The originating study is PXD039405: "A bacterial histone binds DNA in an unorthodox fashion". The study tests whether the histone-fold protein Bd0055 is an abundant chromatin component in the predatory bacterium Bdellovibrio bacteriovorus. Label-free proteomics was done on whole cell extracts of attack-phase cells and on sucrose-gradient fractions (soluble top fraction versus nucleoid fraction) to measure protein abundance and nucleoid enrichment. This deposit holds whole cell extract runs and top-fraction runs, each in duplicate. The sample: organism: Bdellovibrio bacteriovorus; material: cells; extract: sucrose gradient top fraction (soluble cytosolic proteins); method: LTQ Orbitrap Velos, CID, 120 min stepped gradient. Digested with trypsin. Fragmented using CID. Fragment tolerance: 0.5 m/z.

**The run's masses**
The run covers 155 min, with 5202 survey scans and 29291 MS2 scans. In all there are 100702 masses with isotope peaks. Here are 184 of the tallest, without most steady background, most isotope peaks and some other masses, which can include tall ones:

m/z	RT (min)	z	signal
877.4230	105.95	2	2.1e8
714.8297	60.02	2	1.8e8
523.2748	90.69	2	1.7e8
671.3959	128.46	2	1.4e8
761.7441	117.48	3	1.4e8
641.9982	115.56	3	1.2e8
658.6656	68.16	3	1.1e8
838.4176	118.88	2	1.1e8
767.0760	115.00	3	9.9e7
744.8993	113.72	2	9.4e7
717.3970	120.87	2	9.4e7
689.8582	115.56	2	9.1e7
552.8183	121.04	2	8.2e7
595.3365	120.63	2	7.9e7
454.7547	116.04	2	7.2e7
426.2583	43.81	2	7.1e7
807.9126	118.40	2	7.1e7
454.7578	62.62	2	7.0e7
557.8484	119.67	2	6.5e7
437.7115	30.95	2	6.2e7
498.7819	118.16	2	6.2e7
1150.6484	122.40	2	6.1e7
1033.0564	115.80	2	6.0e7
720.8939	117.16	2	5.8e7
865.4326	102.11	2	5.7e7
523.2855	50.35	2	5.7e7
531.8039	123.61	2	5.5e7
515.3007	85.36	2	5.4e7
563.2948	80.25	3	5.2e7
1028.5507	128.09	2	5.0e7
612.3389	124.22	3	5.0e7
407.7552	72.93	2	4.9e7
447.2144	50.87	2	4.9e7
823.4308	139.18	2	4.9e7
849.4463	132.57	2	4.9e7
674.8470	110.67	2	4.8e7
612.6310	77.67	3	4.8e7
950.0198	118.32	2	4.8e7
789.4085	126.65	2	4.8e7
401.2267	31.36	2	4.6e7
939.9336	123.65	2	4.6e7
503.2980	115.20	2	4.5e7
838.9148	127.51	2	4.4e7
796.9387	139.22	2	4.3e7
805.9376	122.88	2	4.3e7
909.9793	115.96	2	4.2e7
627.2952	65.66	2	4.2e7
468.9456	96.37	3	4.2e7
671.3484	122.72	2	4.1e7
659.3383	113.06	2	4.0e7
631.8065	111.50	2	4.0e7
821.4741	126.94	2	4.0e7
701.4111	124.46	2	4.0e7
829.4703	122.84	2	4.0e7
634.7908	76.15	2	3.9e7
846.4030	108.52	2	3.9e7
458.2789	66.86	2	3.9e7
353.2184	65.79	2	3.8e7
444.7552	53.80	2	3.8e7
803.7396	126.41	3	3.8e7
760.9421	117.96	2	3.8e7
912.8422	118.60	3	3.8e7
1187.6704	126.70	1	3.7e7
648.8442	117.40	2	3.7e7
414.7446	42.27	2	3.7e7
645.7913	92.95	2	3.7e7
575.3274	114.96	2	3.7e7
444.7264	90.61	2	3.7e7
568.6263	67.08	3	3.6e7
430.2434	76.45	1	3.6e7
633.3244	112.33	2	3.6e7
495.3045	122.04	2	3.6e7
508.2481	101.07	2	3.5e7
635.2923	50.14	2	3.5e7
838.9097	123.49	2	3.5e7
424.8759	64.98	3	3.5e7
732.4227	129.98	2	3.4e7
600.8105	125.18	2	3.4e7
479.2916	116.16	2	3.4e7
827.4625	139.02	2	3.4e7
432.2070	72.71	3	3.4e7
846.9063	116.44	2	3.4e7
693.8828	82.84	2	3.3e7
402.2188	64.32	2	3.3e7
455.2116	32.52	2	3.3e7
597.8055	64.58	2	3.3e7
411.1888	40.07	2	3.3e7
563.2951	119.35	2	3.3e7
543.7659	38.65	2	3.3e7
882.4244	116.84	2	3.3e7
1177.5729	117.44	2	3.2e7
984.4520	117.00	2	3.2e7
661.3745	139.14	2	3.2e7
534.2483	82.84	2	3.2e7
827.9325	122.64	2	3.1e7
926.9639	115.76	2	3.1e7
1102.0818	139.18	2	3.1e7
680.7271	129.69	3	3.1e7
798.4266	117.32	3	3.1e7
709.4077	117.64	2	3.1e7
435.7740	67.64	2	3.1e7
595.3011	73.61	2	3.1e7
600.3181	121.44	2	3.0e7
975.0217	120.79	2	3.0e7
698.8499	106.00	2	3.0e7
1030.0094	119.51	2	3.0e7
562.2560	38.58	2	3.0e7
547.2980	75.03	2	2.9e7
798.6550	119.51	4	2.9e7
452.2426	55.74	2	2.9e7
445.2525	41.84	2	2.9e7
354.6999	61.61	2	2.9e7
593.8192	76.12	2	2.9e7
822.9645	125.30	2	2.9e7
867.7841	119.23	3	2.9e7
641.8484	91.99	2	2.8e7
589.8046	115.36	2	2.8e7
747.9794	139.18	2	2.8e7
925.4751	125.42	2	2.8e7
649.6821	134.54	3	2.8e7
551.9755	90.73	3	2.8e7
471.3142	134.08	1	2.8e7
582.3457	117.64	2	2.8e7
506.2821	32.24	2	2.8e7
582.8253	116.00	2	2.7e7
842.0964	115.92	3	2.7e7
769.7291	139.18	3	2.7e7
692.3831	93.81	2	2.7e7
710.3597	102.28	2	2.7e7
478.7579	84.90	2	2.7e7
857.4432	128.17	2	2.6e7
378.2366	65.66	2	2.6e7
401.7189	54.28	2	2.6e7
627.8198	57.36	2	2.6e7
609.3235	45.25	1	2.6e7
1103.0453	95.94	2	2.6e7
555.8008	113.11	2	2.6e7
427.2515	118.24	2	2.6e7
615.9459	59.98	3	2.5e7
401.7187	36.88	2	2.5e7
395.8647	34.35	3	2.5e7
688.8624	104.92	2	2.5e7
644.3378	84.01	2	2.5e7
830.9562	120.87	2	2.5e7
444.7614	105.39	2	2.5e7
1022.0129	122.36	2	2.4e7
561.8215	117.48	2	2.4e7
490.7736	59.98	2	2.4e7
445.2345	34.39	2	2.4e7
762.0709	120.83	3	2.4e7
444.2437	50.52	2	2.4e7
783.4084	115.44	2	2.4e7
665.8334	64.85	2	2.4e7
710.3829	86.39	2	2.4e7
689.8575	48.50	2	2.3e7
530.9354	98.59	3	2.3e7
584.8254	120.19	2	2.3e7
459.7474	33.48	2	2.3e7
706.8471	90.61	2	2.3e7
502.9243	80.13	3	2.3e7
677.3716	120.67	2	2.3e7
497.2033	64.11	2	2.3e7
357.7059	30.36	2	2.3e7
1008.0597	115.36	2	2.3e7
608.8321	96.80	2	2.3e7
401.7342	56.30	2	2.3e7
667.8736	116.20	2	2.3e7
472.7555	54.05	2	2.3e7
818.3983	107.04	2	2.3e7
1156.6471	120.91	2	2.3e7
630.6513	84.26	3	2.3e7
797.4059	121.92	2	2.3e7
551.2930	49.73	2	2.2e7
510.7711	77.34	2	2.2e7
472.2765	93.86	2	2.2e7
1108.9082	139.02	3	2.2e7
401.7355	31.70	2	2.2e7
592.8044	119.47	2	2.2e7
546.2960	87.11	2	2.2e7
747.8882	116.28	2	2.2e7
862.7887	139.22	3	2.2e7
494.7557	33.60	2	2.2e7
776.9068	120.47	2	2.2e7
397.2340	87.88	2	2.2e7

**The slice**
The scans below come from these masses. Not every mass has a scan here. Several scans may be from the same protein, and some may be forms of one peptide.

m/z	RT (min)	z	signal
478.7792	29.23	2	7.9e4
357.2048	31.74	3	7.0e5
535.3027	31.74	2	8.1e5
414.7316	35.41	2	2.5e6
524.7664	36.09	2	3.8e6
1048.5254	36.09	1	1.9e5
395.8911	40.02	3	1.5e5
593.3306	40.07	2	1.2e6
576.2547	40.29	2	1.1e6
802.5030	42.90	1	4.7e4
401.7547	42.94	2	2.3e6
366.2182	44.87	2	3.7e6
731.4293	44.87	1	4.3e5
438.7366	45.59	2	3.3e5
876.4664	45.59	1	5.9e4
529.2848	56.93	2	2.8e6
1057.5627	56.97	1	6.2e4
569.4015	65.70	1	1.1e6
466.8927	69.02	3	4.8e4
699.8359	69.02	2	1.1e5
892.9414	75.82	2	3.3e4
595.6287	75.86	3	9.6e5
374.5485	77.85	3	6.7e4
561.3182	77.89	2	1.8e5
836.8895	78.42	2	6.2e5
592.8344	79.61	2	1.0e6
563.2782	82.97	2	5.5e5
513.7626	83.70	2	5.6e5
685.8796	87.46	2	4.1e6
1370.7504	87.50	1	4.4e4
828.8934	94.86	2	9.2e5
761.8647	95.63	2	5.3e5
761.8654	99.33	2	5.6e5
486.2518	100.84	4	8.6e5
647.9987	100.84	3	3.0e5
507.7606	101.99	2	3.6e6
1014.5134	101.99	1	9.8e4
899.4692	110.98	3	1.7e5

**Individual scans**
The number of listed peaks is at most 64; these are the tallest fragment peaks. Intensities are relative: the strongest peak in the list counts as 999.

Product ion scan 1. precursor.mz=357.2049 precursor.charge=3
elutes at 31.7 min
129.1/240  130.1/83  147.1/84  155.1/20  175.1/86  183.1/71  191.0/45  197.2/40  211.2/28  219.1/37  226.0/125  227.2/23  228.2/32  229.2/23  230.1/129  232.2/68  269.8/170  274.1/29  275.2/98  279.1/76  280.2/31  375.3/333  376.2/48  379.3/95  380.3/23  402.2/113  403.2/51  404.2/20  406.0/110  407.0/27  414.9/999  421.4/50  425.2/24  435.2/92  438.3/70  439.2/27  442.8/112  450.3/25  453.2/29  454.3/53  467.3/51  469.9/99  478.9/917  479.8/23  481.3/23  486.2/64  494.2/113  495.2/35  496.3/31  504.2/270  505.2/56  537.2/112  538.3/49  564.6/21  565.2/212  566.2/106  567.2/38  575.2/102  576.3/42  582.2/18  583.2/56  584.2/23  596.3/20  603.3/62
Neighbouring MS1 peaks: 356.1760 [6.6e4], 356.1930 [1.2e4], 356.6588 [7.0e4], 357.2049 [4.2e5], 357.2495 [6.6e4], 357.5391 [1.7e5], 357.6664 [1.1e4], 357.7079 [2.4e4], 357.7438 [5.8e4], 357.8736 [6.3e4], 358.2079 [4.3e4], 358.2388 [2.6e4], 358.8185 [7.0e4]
Peak identities:
  414.9 y7++
  478.9 y8++
  375.3 y3+
  504.2 y4+
  469.9 y8-H2O++
  175.1 y1+
  603.3 y5+
  505.2 y4+ 13C
  467.3 b4+
  376.2 y3+ 13C
Ranking:
  IKPQVEAER 0.99

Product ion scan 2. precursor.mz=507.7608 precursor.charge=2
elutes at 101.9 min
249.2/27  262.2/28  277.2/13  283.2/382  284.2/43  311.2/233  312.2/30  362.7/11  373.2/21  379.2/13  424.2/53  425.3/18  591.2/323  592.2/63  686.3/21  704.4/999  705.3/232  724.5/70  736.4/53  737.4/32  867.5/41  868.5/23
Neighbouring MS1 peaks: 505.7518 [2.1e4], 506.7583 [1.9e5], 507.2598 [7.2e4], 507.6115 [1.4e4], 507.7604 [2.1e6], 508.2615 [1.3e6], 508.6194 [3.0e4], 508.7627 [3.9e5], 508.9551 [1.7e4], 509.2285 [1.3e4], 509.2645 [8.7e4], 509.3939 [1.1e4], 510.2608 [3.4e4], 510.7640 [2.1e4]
Peak identities:
  704.4 y6+
  283.2 a2+
  591.2 y5+
  311.2 b2+
  705.3 y6+ 13C
  592.2 y5+ 13C
  424.2 b3+
  736.4 b6-NH3+
  867.5 y7+
  737.4 b6-NH3+ 13C
  262.2 y2+
  373.2 y3-H2O+
  686.3 y6-H2O+
  425.3 b3+ 13C
Ranking:
  FYLSLEDK 0.99

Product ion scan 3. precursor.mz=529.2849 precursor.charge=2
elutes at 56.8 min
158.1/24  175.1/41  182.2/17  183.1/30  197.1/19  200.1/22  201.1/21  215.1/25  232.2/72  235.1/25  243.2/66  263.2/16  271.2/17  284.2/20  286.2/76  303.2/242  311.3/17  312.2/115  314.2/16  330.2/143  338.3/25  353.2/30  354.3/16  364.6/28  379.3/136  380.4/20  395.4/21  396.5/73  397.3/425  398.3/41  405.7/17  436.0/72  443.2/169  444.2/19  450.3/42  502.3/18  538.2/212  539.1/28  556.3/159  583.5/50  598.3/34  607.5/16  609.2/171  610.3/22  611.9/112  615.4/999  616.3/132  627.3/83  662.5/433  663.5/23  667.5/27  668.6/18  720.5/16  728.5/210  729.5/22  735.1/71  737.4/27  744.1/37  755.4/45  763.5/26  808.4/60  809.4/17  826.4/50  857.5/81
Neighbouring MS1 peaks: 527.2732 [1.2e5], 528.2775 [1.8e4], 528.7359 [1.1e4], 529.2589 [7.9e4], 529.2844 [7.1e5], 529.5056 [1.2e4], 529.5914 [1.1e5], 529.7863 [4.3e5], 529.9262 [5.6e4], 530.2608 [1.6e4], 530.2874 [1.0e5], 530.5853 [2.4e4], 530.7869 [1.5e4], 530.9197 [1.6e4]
Peak identities:
  615.4 y6+
  303.2 y3+
  728.5 y7+
  609.2 b6-H2O+
  443.2 b4+
  556.3 b5+
  330.2 b3+
  616.3 y6+ 13C
  312.2 b3-H2O+
  627.3 b6+
  857.5 y8+
  286.2 y3-NH3+
  232.2 y2+
  808.4 b8-H2O+
  826.4 b8+
  755.4 b7+
  175.1 y1+
  598.3 y6-NH3+
  183.1 b2-H2O+
  737.4 b7-H2O+
  215.1 y2-NH3+
  158.1 y1-NH3+
  729.5 y7+ 13C
  610.3 b6-H2O+ 13C
  201.1 b2+
  444.2 b4+ 13C
Ranking:
  EAEIIAQAGR 0.99

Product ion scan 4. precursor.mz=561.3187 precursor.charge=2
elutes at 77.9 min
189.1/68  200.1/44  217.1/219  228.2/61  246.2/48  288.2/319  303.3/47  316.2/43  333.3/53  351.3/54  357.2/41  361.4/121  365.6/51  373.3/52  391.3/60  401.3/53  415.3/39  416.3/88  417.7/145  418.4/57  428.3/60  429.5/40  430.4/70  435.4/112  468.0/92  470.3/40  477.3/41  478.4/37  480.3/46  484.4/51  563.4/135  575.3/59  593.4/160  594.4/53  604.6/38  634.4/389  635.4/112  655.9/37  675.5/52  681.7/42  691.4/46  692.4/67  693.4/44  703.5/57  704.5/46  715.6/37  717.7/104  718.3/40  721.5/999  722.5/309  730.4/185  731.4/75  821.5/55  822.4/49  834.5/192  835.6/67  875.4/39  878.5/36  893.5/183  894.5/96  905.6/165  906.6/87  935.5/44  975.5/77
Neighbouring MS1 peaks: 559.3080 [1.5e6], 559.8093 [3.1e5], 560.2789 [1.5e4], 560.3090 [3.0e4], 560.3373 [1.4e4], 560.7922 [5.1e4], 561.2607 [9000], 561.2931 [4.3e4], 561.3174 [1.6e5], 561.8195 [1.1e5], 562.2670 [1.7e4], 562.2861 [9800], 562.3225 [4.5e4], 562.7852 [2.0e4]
Peak identities:
  721.5 y6+
  634.4 y5+
  288.2 b3+
  722.5 y6+ 13C
  217.1 b2+
  834.5 y7+
  905.6 y8+
  417.7 y7++
  563.4 y4+
  361.4 y6++
  635.4 y5+ 13C
  416.3 y3+
  906.6 y8+ 13C
  975.5 b9+
  189.1 a2+
  835.6 y7+ 13C
  703.5 y6-H2O+
  401.3 b4+
  373.3 a4+
  303.3 y2+
  470.3 b5-H2O+
Ranking:
  SEALSAFLRK 0.99

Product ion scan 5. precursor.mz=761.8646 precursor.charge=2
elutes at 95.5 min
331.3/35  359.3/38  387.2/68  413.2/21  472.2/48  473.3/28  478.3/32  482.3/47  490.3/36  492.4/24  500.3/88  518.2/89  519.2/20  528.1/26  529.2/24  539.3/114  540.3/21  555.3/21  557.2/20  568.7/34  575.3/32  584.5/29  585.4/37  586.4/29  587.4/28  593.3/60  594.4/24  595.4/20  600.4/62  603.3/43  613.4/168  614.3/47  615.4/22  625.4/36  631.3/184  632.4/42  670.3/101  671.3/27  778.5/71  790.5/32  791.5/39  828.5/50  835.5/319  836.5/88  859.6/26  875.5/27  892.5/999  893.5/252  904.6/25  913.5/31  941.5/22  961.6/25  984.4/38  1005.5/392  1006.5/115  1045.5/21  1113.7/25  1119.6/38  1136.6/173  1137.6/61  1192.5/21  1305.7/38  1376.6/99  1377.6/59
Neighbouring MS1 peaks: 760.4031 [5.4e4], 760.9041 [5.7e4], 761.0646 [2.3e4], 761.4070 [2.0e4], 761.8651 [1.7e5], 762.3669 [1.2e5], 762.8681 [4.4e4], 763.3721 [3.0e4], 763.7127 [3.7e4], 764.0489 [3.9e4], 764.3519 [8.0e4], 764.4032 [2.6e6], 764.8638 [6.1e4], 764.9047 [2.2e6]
Peak identities:
  892.5 y9+
  1005.5 y10+
  835.5 y8+
  893.5 y9+ 13C
  631.3 b6+
  1136.6 y11+
  613.4 b6-H2O+
  1006.5 y10+ 13C
  670.3 b7-H2O+
  1376.6 b14+
  518.2 b5+
  500.3 b5-H2O+
  836.5 y8+ 13C
  778.5 y7+
  387.2 b4+
  1137.6 y11+ 13C
  593.3 y5+
  1377.6 b14+ 13C
  603.3 a6+
  632.4 b6+ 13C
  1305.7 b13+
  1119.6 y11-NH3+
  490.3 a5+
  625.4 y12++
  331.3 y3+
  575.3 y5-H2O+
  478.3 y4+
  913.5 b10-NH3+
  875.5 y9-NH3+
  671.3 b7-H2O+ 13C
  594.4 y5+ 13C
  1045.5 b11+
  1192.5 b12+
  519.2 b5+ 13C
Ranking:
  GTDIMLGGNADM[Oxidation]LAK 0.99

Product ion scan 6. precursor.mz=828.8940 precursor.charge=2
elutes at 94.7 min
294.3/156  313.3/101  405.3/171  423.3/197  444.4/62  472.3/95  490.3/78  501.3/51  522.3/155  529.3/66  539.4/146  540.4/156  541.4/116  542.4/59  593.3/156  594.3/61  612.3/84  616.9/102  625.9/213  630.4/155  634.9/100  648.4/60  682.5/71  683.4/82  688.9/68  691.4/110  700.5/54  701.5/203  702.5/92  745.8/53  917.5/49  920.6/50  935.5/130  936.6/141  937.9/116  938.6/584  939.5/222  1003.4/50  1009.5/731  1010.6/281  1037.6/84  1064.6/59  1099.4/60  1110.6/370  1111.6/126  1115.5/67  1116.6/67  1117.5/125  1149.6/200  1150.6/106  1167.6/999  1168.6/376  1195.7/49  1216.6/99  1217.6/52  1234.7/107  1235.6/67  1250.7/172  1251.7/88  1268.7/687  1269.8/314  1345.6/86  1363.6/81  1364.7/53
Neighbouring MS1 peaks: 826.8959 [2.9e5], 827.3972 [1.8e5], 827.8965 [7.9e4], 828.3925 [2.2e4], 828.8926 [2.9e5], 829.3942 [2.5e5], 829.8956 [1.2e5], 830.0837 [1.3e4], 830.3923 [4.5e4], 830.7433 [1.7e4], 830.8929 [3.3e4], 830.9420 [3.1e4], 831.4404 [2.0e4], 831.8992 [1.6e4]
Peak identities:
  1167.6 y11+
  1009.5 y9+
  1268.7 y12+
  938.6 y8+
  1168.6 y11+ 13C
  1110.6 y10+
  1269.8 y12+ 13C
  1010.6 y9+ 13C
  939.5 y8+ 13C
  1149.6 y11-H2O+
  423.3 y3+
  1250.7 y12-H2O+
  405.3 y3-H2O+
  593.3 y5+
  294.3 y2+
  522.3 y4+
  630.4 b7-H2O+
  935.5 b10+
  1111.6 y10+ 13C
  1117.5 b12-H2O+
  691.4 a8+ or y13-H2O++
  1234.7 b13+
  634.9 y12++
  1216.6 b13-H2O+
  472.3 b5-H2O+
  1251.7 y12-H2O+ 13C
  1345.6 b14-H2O+
  1363.6 b14+
  490.3 b5+
  1235.6 b13+ 13C
  529.3 b6-H2O+
  594.3 y5+ 13C
  648.4 b7+
  1064.6 b11+
  700.5 y13++
  1364.7 b14+ 13C
  920.6 y8-H2O+
  917.5 b10-H2O+
Ranking:
  LSGMTGTADTEAVEFK 0.99

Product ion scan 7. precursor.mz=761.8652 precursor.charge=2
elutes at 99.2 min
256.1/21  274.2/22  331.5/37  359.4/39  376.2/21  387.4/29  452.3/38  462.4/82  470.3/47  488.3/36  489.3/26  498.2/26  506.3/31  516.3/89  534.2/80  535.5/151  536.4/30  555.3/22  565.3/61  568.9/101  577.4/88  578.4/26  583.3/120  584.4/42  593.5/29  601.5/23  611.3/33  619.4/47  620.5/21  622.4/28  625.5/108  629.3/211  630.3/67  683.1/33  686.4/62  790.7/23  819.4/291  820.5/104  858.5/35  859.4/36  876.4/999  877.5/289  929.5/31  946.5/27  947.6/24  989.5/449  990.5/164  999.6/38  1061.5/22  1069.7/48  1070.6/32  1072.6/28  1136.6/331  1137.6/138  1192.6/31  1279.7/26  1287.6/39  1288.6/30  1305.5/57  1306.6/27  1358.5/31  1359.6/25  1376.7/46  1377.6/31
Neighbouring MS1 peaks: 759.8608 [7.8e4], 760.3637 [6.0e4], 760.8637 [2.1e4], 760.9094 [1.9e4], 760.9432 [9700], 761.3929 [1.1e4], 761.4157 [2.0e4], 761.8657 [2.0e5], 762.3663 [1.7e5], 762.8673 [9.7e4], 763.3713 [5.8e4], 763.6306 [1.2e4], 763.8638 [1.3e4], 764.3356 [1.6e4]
The same precursor as scan 5, but 4 min later. A modification may sit on another residue here, which would move the fragments between the two sites. Recurring here: that scan's b4+, b12+, b13+, b14+, y11+ and y12++.
Peak identities:
  876.4 y9+
  989.5 y10+
  1136.6 y11+
  819.4 y8+
  877.5 y9+ 13C
  629.3 b6-H2O+
  990.5 y10+ 13C
  1137.6 y11+ 13C
  625.5 y12++
  820.5 y8+ 13C
  568.9 y11++
  516.3 b5-H2O+
  577.4 y5+
  462.4 y4+
  534.2 b5+
  686.4 b7-H2O+
  1305.5 b13+
  619.4 a6+
  1376.7 b14+
  1287.6 b13-H2O+
  859.4 y9-NH3+
  929.5 b10-NH3+
  506.3 a5+
  1377.6 b14+ 13C
  1192.6 b12+
  387.4 b4+
  1306.6 b13+ 13C
  946.5 b10+
  578.4 y5+ 13C
  1061.5 b11+
  274.2 b3+
  256.1 b3-H2O+
Ranking:
  GTDIM[Oxidation]LGGNADMLAK 0.99

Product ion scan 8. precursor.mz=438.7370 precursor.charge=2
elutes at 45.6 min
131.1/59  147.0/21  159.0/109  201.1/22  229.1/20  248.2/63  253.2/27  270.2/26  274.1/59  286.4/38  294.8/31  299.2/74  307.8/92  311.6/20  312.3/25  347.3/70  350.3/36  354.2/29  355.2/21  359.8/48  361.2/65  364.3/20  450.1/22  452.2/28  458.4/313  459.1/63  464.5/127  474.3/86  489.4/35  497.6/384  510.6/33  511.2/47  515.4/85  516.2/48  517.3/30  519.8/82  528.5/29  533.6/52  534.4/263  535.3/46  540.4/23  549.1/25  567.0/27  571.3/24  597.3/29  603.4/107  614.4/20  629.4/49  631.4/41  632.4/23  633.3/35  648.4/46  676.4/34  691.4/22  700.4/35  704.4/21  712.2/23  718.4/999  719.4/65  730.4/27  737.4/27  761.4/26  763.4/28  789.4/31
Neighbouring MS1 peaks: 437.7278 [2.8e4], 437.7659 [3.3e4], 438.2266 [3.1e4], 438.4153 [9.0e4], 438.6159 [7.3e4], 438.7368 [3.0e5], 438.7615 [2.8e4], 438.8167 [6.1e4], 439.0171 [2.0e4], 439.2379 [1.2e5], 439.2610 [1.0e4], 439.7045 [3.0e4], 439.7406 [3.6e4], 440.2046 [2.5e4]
Peak identities:
  718.4 y6+
  159.0 b2+
  603.4 y5+
  474.3 y4+
  719.4 y6+ 13C
  361.2 y3+
  248.2 y2+
  274.1 b3+
  131.1 a2+
  629.4 b6+
  700.4 y6-H2O+
  789.4 y7+
  730.4 b7+
  147.0 y1+
Ranking:
  SADEIITK 0.99

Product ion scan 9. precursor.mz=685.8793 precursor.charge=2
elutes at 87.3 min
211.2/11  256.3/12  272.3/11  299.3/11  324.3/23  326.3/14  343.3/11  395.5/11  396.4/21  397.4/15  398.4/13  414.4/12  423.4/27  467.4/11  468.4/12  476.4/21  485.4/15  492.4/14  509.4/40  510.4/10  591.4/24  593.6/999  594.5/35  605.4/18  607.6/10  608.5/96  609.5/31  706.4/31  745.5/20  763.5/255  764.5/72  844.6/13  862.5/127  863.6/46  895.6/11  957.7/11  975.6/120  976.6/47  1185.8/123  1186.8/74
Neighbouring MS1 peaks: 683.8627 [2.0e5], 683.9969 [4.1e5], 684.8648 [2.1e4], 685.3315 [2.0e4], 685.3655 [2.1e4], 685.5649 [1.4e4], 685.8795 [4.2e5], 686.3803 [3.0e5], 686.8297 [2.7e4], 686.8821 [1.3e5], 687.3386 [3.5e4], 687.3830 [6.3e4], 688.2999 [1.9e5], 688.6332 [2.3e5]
Peak identities:
  593.6 y11++
  763.5 y7+
  862.5 y8+
  1185.8 y11+
  975.6 y9+
  608.5 b6+
  1186.8 y11+ 13C
  764.5 y7+ 13C
  976.6 y9+ 13C
  863.6 y8+ 13C
  509.4 b5+
  706.4 y6+
  609.5 b6+ 13C
  591.4 b6-NH3+
  396.4 b4+
  476.4 y4+
  605.4 y5+
  510.4 b5+ 13C
Ranking:
  GQPILVGTESIEK 0.99

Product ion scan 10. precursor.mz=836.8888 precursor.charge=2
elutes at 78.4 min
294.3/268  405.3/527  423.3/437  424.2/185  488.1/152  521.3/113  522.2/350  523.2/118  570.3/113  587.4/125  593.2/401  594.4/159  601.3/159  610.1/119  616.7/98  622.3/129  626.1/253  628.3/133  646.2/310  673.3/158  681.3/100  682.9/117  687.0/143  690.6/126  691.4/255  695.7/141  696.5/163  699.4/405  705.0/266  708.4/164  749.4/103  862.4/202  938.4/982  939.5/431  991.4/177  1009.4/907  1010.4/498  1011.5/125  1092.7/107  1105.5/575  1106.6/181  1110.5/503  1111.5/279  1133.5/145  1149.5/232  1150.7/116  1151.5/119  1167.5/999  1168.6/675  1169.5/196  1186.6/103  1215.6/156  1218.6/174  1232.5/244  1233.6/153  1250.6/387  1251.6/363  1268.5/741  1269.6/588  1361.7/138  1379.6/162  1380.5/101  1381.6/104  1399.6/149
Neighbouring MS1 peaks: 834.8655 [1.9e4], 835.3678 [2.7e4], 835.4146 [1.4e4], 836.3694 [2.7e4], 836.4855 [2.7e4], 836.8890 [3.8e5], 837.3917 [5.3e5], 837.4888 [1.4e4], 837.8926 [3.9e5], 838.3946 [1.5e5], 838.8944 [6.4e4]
Against scan 6, the neutral mass is about 15.99 Da heavier. The peaks in common include scan 6's y3+, y4+, y5+, y8+, y9+, y10+, y11+ and y12+. Moved by the same mass, divided by the ion's charge: scan 6's b13+ to 1250.6, b14+ to 1379.6, y13++ to 708.4.
Peak identities:
  1167.5 y11+
  938.4 y8+
  1009.4 y9+
  1268.5 y12+
  1168.6 y11+ 13C
  1269.6 y12+ 13C
  405.3 b4+
  1110.5 y10+
  1010.4 y9+ 13C
  423.3 y3+
  939.5 y8+ 13C
  593.2 y5+
  1250.6 b13+
  1251.6 b13+ 13C
  522.2 y4+
  646.2 b7-H2O+
  1111.5 y10+ 13C
  294.3 y2+
  1232.5 b13-H2O+
  991.4 y9-H2O+
  708.4 y13++
  1379.6 b14+
  594.4 y5+ 13C
  1233.6 b13-H2O+ 13C
  488.1 b5-H2O+
  1133.5 b12-H2O+
  1151.5 b12+
  523.2 y4+ 13C
  1380.5 b14+ 13C
Ranking:
  LSGM[Oxidation]TGTADTEAVEFK 0.99

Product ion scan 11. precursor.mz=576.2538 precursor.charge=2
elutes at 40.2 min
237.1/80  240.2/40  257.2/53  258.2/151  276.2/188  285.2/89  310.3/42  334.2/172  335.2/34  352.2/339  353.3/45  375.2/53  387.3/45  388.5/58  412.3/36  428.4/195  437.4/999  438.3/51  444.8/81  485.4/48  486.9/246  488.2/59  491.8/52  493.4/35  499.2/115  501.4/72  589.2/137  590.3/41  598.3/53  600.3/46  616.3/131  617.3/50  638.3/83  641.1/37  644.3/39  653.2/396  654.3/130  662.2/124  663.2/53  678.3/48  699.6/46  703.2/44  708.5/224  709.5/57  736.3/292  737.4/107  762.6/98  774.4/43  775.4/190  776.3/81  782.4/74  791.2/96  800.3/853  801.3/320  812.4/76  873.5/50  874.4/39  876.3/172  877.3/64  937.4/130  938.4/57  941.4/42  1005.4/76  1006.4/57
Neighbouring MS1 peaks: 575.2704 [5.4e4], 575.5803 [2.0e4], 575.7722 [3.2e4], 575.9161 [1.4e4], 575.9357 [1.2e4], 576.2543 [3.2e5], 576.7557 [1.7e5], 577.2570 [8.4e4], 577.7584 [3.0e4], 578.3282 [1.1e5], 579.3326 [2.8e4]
Peak identities:
  800.3 y6+
  653.2 y5+
  352.2 b3+
  801.3 y6+ 13C
  276.2 y2+
  334.2 b3-H2O+
  876.3 b7+
  258.2 y2-H2O+
  937.4 y7+
  654.3 y5+ 13C
  499.2 b4+
  1005.4 b8+
  782.4 y6-H2O+
  877.3 b7+ 13C
  1006.4 b8+ 13C
  938.4 y7+ 13C
  600.3 b5+
  353.3 b3+ 13C
Ranking:
  DVHFTM[Oxidation]EEK 0.99

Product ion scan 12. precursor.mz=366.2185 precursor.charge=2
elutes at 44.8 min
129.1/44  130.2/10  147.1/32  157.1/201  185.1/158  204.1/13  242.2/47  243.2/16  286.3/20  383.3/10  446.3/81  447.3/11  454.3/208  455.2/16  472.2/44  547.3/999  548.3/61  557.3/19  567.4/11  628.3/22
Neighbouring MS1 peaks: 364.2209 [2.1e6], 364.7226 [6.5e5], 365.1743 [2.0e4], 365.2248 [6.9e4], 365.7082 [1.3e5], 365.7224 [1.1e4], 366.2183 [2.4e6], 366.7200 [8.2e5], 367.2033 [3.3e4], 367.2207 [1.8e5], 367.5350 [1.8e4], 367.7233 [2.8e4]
Peak identities:
  547.3 y5+
  454.3 b5-H2O+
  157.1 a2+
  185.1 b2+
  446.3 y4+
  548.3 y5+ 13C
  242.2 y2-H2O+
  129.1 y1-H2O+
  472.2 b5+
  147.1 y1+
  286.3 b3+
  447.3 y4+ 13C
  567.4 b6-H2O+
Ranking:
  AITADIK 0.98

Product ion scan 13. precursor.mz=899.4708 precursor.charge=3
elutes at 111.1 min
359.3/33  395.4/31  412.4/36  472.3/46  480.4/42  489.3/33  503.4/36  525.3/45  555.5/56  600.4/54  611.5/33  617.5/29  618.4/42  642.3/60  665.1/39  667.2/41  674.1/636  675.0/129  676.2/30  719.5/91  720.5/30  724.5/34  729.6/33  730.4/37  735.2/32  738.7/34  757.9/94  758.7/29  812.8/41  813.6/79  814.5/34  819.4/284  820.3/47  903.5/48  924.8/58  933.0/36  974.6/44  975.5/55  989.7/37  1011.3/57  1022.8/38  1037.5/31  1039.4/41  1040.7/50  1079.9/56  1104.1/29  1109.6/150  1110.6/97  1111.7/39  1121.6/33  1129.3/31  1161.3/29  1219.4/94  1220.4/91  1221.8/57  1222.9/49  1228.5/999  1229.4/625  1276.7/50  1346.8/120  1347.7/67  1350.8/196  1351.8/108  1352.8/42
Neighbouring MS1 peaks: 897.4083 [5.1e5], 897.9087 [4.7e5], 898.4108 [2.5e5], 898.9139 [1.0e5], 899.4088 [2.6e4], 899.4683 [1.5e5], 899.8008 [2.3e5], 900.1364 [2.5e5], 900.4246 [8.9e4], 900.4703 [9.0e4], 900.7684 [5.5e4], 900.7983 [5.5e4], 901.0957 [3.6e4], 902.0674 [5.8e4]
Peak identities:
  1228.5 y22++
  674.1 y12++
  819.4 y22+++
  1350.8 b12+
  1346.8 y12+
  1351.8 b12+ 13C
  1219.4 b22++ or y22-H2O++
  719.5 y6+
  1347.7 y12+ 13C
  1221.8 b11+
  600.4 y5-H2O+
  1222.9 b11+ 13C
  903.5 y8+
  974.6 y9+
  618.4 y5+
  989.7 b18++
  503.4 y4+
  724.5 b13++
  1121.6 y10+
  1129.3 y20++
  720.5 y6+ 13C
Ranking:
  IQPTVDRINALEPQM[Oxidation]AALTDDQLK 0.99

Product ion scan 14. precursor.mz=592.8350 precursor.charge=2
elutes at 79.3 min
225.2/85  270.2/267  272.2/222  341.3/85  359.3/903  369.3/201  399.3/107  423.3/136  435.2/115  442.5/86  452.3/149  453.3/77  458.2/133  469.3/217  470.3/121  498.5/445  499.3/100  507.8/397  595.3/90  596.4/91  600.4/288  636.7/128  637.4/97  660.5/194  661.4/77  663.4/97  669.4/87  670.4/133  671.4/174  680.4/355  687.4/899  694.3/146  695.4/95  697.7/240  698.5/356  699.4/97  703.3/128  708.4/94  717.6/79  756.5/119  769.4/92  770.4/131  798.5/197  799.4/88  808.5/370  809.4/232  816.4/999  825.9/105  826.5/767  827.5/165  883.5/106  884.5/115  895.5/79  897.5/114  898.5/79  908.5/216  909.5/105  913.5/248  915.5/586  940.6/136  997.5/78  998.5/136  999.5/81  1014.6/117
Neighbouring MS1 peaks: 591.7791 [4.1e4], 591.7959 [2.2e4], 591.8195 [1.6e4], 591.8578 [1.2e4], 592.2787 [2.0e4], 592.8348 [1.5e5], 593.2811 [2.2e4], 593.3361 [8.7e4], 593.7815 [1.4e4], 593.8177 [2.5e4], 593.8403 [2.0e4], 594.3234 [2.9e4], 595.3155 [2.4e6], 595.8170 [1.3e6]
Peak identities:
  816.4 y7+
  359.3 y3+
  687.4 y6+
  826.5 b8+
  915.5 y8+
  507.8 y9++
  808.5 b8-H2O+
  698.5 b7+
  680.4 b7-H2O+
  600.4 y5+
  270.2 b3+
  913.5 b9+
  809.4 b8-H2O+ 13C
  272.2 y2+
  469.3 y4-H2O+
  369.3 b4+
  798.5 y7-H2O+ or a8+
  827.5 b8+ 13C
  458.2 y8++
  670.4 y6-NH3+ or a7+
  1014.6 y9+
  699.4 b7+ 13C
  669.4 y6-H2O+
  341.3 a4+
  895.5 b9-H2O+
  997.5 y9-NH3+
Ranking:
  GIVVESIQSPR 0.99

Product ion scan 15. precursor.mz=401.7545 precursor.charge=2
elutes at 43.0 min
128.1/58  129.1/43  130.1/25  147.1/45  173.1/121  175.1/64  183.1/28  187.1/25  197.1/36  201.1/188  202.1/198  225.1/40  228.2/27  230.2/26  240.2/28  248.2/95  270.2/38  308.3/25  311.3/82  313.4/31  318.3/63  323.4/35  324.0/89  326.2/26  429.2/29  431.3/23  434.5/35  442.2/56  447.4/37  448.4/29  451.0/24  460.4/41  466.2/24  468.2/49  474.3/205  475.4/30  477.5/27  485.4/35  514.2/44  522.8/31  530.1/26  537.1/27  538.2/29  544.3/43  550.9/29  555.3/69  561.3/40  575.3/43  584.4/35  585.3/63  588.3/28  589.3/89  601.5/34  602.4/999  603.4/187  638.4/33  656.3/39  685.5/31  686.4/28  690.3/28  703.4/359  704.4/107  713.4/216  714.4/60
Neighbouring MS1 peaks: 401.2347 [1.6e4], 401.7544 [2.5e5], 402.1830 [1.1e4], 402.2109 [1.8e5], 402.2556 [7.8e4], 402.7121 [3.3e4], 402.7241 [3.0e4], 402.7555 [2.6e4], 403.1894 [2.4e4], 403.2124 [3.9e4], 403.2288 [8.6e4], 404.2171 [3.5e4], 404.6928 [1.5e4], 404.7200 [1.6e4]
Peak identities:
  602.4 y5+
  703.4 y6+
  474.3 y4+
  201.1 b2+
  603.4 y5+ 13C
  173.1 a2+
  704.4 y6+ 13C
  248.2 y2+
  311.3 b3-H2O+
  555.3 b5+
  585.3 y5-NH3+
  442.2 b4+
  147.1 y1+
  656.3 b6+
  584.4 y5-H2O+
  638.4 b6-H2O+
  685.5 y6-H2O+
  475.4 y4+ 13C
  183.1 b2-H2O+
  230.2 y2-H2O+
Ranking:
  VTQILTK 0.99

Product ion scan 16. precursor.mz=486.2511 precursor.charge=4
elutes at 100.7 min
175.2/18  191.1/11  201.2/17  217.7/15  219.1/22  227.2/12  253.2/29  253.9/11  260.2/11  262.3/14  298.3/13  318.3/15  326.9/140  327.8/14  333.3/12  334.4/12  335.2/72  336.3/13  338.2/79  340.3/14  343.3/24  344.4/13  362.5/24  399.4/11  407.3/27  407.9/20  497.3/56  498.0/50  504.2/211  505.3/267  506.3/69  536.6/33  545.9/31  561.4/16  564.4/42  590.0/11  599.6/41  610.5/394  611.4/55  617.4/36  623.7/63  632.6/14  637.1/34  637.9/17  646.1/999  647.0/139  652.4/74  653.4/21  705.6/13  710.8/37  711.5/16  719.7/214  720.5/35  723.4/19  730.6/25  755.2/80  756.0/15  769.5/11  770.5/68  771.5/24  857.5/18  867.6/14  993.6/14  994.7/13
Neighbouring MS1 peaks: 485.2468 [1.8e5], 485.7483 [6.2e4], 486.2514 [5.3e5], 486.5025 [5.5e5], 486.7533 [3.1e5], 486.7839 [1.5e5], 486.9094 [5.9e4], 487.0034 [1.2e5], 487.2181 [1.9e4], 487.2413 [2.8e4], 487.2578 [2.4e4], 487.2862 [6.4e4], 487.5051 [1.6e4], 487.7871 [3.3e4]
Peak identities:
  646.1 y11++ or b12++
  610.5 b11++
  505.3 y4+
  719.7 b13++
  326.9 b6++ or y5++
  335.2 y2+
  506.3 y4+ 13C
  545.9 b10++
  253.2 y4++
  362.5 y6++
Ranking:
  KGETVHDILPEAFAVC[Carbamidomethyl]R 0.99

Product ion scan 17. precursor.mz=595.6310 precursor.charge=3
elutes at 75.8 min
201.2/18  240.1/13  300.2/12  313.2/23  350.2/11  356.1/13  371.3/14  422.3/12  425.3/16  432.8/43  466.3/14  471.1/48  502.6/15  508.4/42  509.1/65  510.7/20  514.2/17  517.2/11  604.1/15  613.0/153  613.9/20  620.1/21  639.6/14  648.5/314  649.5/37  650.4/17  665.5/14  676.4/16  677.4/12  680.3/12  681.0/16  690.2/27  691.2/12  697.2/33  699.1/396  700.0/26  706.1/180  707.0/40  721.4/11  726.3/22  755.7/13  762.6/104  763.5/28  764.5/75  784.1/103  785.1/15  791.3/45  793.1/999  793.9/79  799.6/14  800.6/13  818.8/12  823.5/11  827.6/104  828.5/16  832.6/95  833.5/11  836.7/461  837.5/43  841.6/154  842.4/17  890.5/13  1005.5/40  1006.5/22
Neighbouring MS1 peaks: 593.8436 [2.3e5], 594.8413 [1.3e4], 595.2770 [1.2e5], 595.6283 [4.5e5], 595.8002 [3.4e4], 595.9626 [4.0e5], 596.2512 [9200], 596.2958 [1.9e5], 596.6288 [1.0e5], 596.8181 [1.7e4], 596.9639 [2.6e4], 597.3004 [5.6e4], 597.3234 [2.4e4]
Peak identities:
  793.1 y15++
  836.7 y16++
  699.1 y13++
  648.5 y12++
  827.6 y16-H2O++
  784.1 y15-H2O++
  832.6 y7-H2O+
  764.5 y14++
  432.8 y12+++
  620.1 y11++
  833.5 y7-H2O+ 13C
Ranking:
  LSGMTGTADTEAVEFKK 0.99

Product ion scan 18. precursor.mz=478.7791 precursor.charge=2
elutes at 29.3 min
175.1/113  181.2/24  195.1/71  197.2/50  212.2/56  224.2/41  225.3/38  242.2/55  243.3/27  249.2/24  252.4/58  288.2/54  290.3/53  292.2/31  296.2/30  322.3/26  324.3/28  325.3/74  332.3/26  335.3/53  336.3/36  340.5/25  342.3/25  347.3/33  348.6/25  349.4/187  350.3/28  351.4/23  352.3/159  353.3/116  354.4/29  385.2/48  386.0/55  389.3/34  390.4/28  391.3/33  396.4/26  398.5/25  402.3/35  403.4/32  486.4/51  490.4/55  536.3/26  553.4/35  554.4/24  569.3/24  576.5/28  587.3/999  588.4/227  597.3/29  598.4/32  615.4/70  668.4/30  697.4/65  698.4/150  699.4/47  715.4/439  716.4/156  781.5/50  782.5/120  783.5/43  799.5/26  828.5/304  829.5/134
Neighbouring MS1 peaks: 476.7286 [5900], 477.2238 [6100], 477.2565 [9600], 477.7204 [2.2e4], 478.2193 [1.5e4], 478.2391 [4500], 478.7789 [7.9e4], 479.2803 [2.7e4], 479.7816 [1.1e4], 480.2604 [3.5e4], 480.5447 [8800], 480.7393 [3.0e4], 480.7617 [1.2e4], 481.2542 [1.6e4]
Peak identities:
  587.3 y5+
  715.4 y6+
  828.5 y7+
  588.4 y5+ 13C
  349.4 y6-H2O++
  352.3 b3-H2O+
  716.4 y6+ 13C
  698.4 y6-NH3+
  829.5 y7+ 13C
  782.5 b7+
  175.1 y1+
  697.4 y6-H2O+
  242.2 b2+
  490.4 y4+
  290.3 y2+
  699.4 y6-NH3+ 13C
  783.5 b7+ 13C
  224.2 b2-H2O+
  389.3 y3+
  342.3 a3+
  569.3 y5-H2O+
Ranking:
  KIQPTVDR 0.99

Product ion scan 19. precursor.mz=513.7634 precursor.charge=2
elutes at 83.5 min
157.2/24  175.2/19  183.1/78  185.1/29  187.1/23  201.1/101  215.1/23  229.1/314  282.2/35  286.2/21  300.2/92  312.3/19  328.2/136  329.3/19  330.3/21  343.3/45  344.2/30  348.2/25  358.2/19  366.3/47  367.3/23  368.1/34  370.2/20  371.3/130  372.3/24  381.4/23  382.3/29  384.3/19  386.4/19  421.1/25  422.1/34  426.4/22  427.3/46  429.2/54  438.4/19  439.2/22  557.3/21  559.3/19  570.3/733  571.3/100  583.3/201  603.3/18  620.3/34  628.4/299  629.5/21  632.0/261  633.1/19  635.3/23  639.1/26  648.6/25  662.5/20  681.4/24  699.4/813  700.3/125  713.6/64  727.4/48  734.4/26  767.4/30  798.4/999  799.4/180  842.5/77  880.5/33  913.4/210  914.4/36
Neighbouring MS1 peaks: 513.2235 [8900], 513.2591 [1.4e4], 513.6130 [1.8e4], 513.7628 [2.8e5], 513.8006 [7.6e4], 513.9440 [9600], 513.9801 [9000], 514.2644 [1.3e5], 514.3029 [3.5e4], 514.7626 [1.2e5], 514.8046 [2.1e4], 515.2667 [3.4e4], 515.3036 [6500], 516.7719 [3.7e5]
Peak identities:
  798.4 y6+
  699.4 y5+
  570.3 y4+
  229.1 b2+
  913.4 y7+
  799.4 y6+ 13C
  328.2 b3+
  700.3 y5+ 13C
  201.1 a2+
  571.3 y4+ 13C
  300.2 a3+
  429.2 a4+
  914.4 y7+ 13C
  620.3 b5+
  880.5 b7+
  767.4 b6+
  681.4 y5-H2O+
  439.2 b4-H2O+
Ranking:
  LDVEYM[Oxidation]IK 0.99

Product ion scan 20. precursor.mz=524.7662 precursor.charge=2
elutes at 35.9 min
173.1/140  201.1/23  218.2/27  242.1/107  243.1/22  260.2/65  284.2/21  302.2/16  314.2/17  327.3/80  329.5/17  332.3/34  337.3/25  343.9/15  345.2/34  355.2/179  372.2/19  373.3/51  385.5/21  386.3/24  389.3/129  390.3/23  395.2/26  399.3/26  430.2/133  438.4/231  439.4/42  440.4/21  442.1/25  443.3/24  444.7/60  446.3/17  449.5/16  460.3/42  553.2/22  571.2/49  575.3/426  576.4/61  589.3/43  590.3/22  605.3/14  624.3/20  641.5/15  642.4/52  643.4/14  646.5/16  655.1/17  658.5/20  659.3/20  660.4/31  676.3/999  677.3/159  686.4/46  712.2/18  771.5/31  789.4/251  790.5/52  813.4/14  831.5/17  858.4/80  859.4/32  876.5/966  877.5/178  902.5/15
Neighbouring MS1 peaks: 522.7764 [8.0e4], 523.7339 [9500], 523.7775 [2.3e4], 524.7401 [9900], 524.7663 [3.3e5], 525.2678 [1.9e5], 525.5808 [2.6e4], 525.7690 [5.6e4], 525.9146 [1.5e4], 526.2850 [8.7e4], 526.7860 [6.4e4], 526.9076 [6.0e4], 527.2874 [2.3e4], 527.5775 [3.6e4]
Peak identities:
  676.3 y7+
  876.5 y9+
  575.3 y6+
  789.4 y8+
  355.2 b4-H2O+
  877.5 y9+ 13C
  677.3 y7+ 13C
  173.1 b2+
  389.3 y4+
  242.1 b3-H2O+
  858.4 y9-H2O+
  260.2 b3+
  576.4 y6+ 13C
  790.5 y8+ 13C
  373.3 b4+
  571.2 b6-H2O+
  589.3 b6+
  460.3 y5+
  332.3 y3+
  345.2 a4+
  660.4 b7+
  771.5 y8-H2O+
  218.2 y2+
  395.2 y8++
  390.3 y4+ 13C
  201.1 y2-NH3+
  590.3 b6+ 13C
  813.4 b9-H2O+
Ranking:
  TASLTDAGNAK 0.99

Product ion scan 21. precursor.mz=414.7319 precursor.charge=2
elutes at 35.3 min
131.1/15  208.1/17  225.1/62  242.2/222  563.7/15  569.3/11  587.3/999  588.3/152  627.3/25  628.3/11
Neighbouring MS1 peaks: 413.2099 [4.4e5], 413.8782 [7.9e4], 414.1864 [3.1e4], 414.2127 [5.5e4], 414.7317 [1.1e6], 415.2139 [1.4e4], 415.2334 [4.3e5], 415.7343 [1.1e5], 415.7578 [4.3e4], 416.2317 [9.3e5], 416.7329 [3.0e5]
Peak identities:
  587.3 y5+
  242.2 b2+
  588.3 y5+ 13C
  225.1 b2-NH3+
  569.3 y5-H2O+
Ranking:
  IQPTVDR 0.60
  something else 0.40

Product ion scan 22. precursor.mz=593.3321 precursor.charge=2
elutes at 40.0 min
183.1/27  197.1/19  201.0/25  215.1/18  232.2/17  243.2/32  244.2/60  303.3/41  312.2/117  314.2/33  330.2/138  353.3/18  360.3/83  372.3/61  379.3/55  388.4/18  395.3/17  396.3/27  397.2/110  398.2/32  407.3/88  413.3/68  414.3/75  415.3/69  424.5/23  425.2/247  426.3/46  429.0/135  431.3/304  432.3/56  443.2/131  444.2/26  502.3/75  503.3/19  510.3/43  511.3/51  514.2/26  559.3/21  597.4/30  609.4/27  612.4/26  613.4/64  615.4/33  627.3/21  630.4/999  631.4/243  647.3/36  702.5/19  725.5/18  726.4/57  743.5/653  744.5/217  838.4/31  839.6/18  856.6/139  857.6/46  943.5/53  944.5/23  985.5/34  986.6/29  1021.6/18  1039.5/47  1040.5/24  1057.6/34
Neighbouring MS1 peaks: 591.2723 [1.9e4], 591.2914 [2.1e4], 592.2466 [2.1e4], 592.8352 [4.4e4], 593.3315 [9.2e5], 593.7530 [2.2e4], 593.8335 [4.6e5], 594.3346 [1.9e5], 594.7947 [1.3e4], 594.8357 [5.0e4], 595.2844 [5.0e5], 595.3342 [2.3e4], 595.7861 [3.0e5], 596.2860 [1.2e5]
Compared with scan 3, the neutral mass is about 128.09 Da heavier. The peaks in common include scan 3's b2+, b3+, b4+ and b6+. Moved by the same mass: scan 3's y1+ to 303.3 (y2+ here), y2+ to 360.3 (y3+ here), y3+ to 431.3 (y4+ here), y6+ to 743.5 (y7+ here), y7+ to 856.6 (y8+ here).
Peak identities:
  630.4 y6+
  743.5 y7+
  431.3 y4+
  425.2 b4-H2O+
  631.4 y6+ 13C
  744.5 y7+ 13C
  856.6 y8+
  330.2 b3+
  429.0 y8++
  443.2 b4+
  312.2 b3-H2O+
  360.3 y3+
  414.3 y4-NH3+
  413.3 y4-H2O+
  613.4 y6-NH3+
  372.3 y7++
  726.4 y7-NH3+
  432.3 y4+ 13C
  1039.5 b10+
  857.6 y8+ 13C
  426.3 b4-H2O+ 13C
  303.3 y2+
  985.5 y9+
  609.4 b6-H2O+
  183.1 b2-H2O+
  612.4 y6-H2O+
  444.2 b4+ 13C
  201.0 b2+
  1040.5 b10+ 13C
  627.3 b6+
  559.3 y5+
Ranking:
  EAEIIAQAGRK 0.99

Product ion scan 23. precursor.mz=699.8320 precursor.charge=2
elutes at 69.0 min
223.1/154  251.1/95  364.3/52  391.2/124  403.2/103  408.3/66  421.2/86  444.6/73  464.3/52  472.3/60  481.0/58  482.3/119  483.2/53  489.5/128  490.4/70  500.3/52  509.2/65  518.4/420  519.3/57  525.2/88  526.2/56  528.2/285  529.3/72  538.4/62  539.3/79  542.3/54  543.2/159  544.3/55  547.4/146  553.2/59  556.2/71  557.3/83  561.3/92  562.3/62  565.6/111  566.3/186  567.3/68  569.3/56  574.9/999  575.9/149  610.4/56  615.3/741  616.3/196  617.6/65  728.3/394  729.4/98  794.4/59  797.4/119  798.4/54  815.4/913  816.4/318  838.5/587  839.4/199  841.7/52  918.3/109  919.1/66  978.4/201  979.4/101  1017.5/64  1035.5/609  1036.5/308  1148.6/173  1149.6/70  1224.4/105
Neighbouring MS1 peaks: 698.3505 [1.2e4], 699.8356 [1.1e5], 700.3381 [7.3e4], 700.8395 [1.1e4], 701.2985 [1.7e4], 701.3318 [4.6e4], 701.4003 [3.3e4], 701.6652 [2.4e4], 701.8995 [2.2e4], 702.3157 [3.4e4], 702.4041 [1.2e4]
Peak identities:
  574.9 y10++
  815.4 y7+
  615.3 y5+
  1035.5 y9+
  518.4 y9++
  728.3 y6+
  816.4 y7+ 13C
  1036.5 y9+ 13C
  528.2 y4+
  978.4 y8+
  616.3 y5+ 13C
  566.3 b5-H2O+
  1148.6 y10+
  223.1 a2+
  391.2 y3+
  797.4 y7-H2O+
  1224.4 b11+
  403.2 b4-H2O+
  979.4 y8+ 13C
  729.4 y6+ 13C
  251.1 b2+
  421.2 b4+
  529.3 y4+ 13C
  556.2 a5+
  1149.6 y10+ 13C
  567.3 b5-H2O+ 13C
  408.3 y7++
  509.2 y9-H2O++
  1017.5 y9-H2O+
  364.3 b3+
Ranking:
  SYLGYSISHTDR 0.90

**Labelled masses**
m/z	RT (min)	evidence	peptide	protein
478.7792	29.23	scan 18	KIQPTVDR	secA
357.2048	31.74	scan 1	IKPQVEAER	secA
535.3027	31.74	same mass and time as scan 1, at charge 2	IKPQVEAER	secA
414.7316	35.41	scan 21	IQPTVDR (uncertain)	secA, if the peptide is right
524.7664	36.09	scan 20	TASLTDAGNAK	secA
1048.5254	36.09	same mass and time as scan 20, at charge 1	TASLTDAGNAK	secA
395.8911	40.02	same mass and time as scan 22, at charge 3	EAEIIAQAGRK	secA
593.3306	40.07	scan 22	EAEIIAQAGRK	secA
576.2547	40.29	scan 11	DVHFTM[Oxidation]EEK	secA
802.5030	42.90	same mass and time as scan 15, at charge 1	VTQILTK	secA
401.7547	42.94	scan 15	VTQILTK	secA
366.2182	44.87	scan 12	AITADIK	secA
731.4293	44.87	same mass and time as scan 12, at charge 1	AITADIK	secA
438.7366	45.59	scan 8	SADEIITK	Sco1/SenC family protein (Q6MID8)
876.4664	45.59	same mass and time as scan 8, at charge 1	SADEIITK	Sco1/SenC family protein (Q6MID8)
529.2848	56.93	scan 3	EAEIIAQAGR	secA
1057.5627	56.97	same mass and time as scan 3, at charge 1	EAEIIAQAGR	secA
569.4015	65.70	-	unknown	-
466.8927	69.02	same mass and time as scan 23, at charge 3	SYLGYSISHTDR	Sco1/SenC family protein (Q6MID8)
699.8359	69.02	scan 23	SYLGYSISHTDR	Sco1/SenC family protein (Q6MID8)
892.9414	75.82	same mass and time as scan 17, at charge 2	LSGMTGTADTEAVEFKK	secA
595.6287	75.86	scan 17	LSGMTGTADTEAVEFKK	secA
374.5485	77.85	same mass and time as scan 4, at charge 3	SEALSAFLRK	secA
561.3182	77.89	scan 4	SEALSAFLRK	secA
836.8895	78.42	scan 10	LSGM[Oxidation]TGTADTEAVEFK	secA
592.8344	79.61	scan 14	GIVVESIQSPR	Sco1/SenC family protein (Q6MID8)
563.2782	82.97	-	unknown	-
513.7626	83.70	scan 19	LDVEYM[Oxidation]IK	secA
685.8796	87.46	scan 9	GQPILVGTESIEK	secA
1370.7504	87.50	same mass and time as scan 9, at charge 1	GQPILVGTESIEK	secA
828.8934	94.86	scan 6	LSGMTGTADTEAVEFK	secA
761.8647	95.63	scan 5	GTDIMLGGNADM[Oxidation]LAK	secA
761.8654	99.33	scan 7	GTDIM[Oxidation]LGGNADMLAK	secA
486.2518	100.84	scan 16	KGETVHDILPEAFAVC[Carbamidomethyl]R	secA
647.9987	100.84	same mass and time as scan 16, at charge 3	KGETVHDILPEAFAVC[Carbamidomethyl]R	secA
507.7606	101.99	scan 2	FYLSLEDK	secA
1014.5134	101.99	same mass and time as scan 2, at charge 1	FYLSLEDK	secA
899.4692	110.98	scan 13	IQPTVDRINALEPQM[Oxidation]AALTDDQLK	secA

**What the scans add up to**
- Scans 1, 2, 3, 4, 5, 6, 7, 9, 10, 11, 12, 13, 15, 16, 17, 18, 19, 20 and 22: 17 peptides of Protein translocase subunit SecA (secA, Q6MR29). These scans cover residues 2-8, 20-44, 56-72, 249-257, 260-270, 304-311, 369-385, 419-425, 431-453, 469-479, 492-506, 524-532 and 573-580 of its 889 residues. Scan 21 may belong here too.
- Scans 8, 14 and 23: 3 peptides of Sco1/SenC family protein (Bd3223, Q6MID8). These scans cover residues 172-183 and 191-209 of its 214 residues.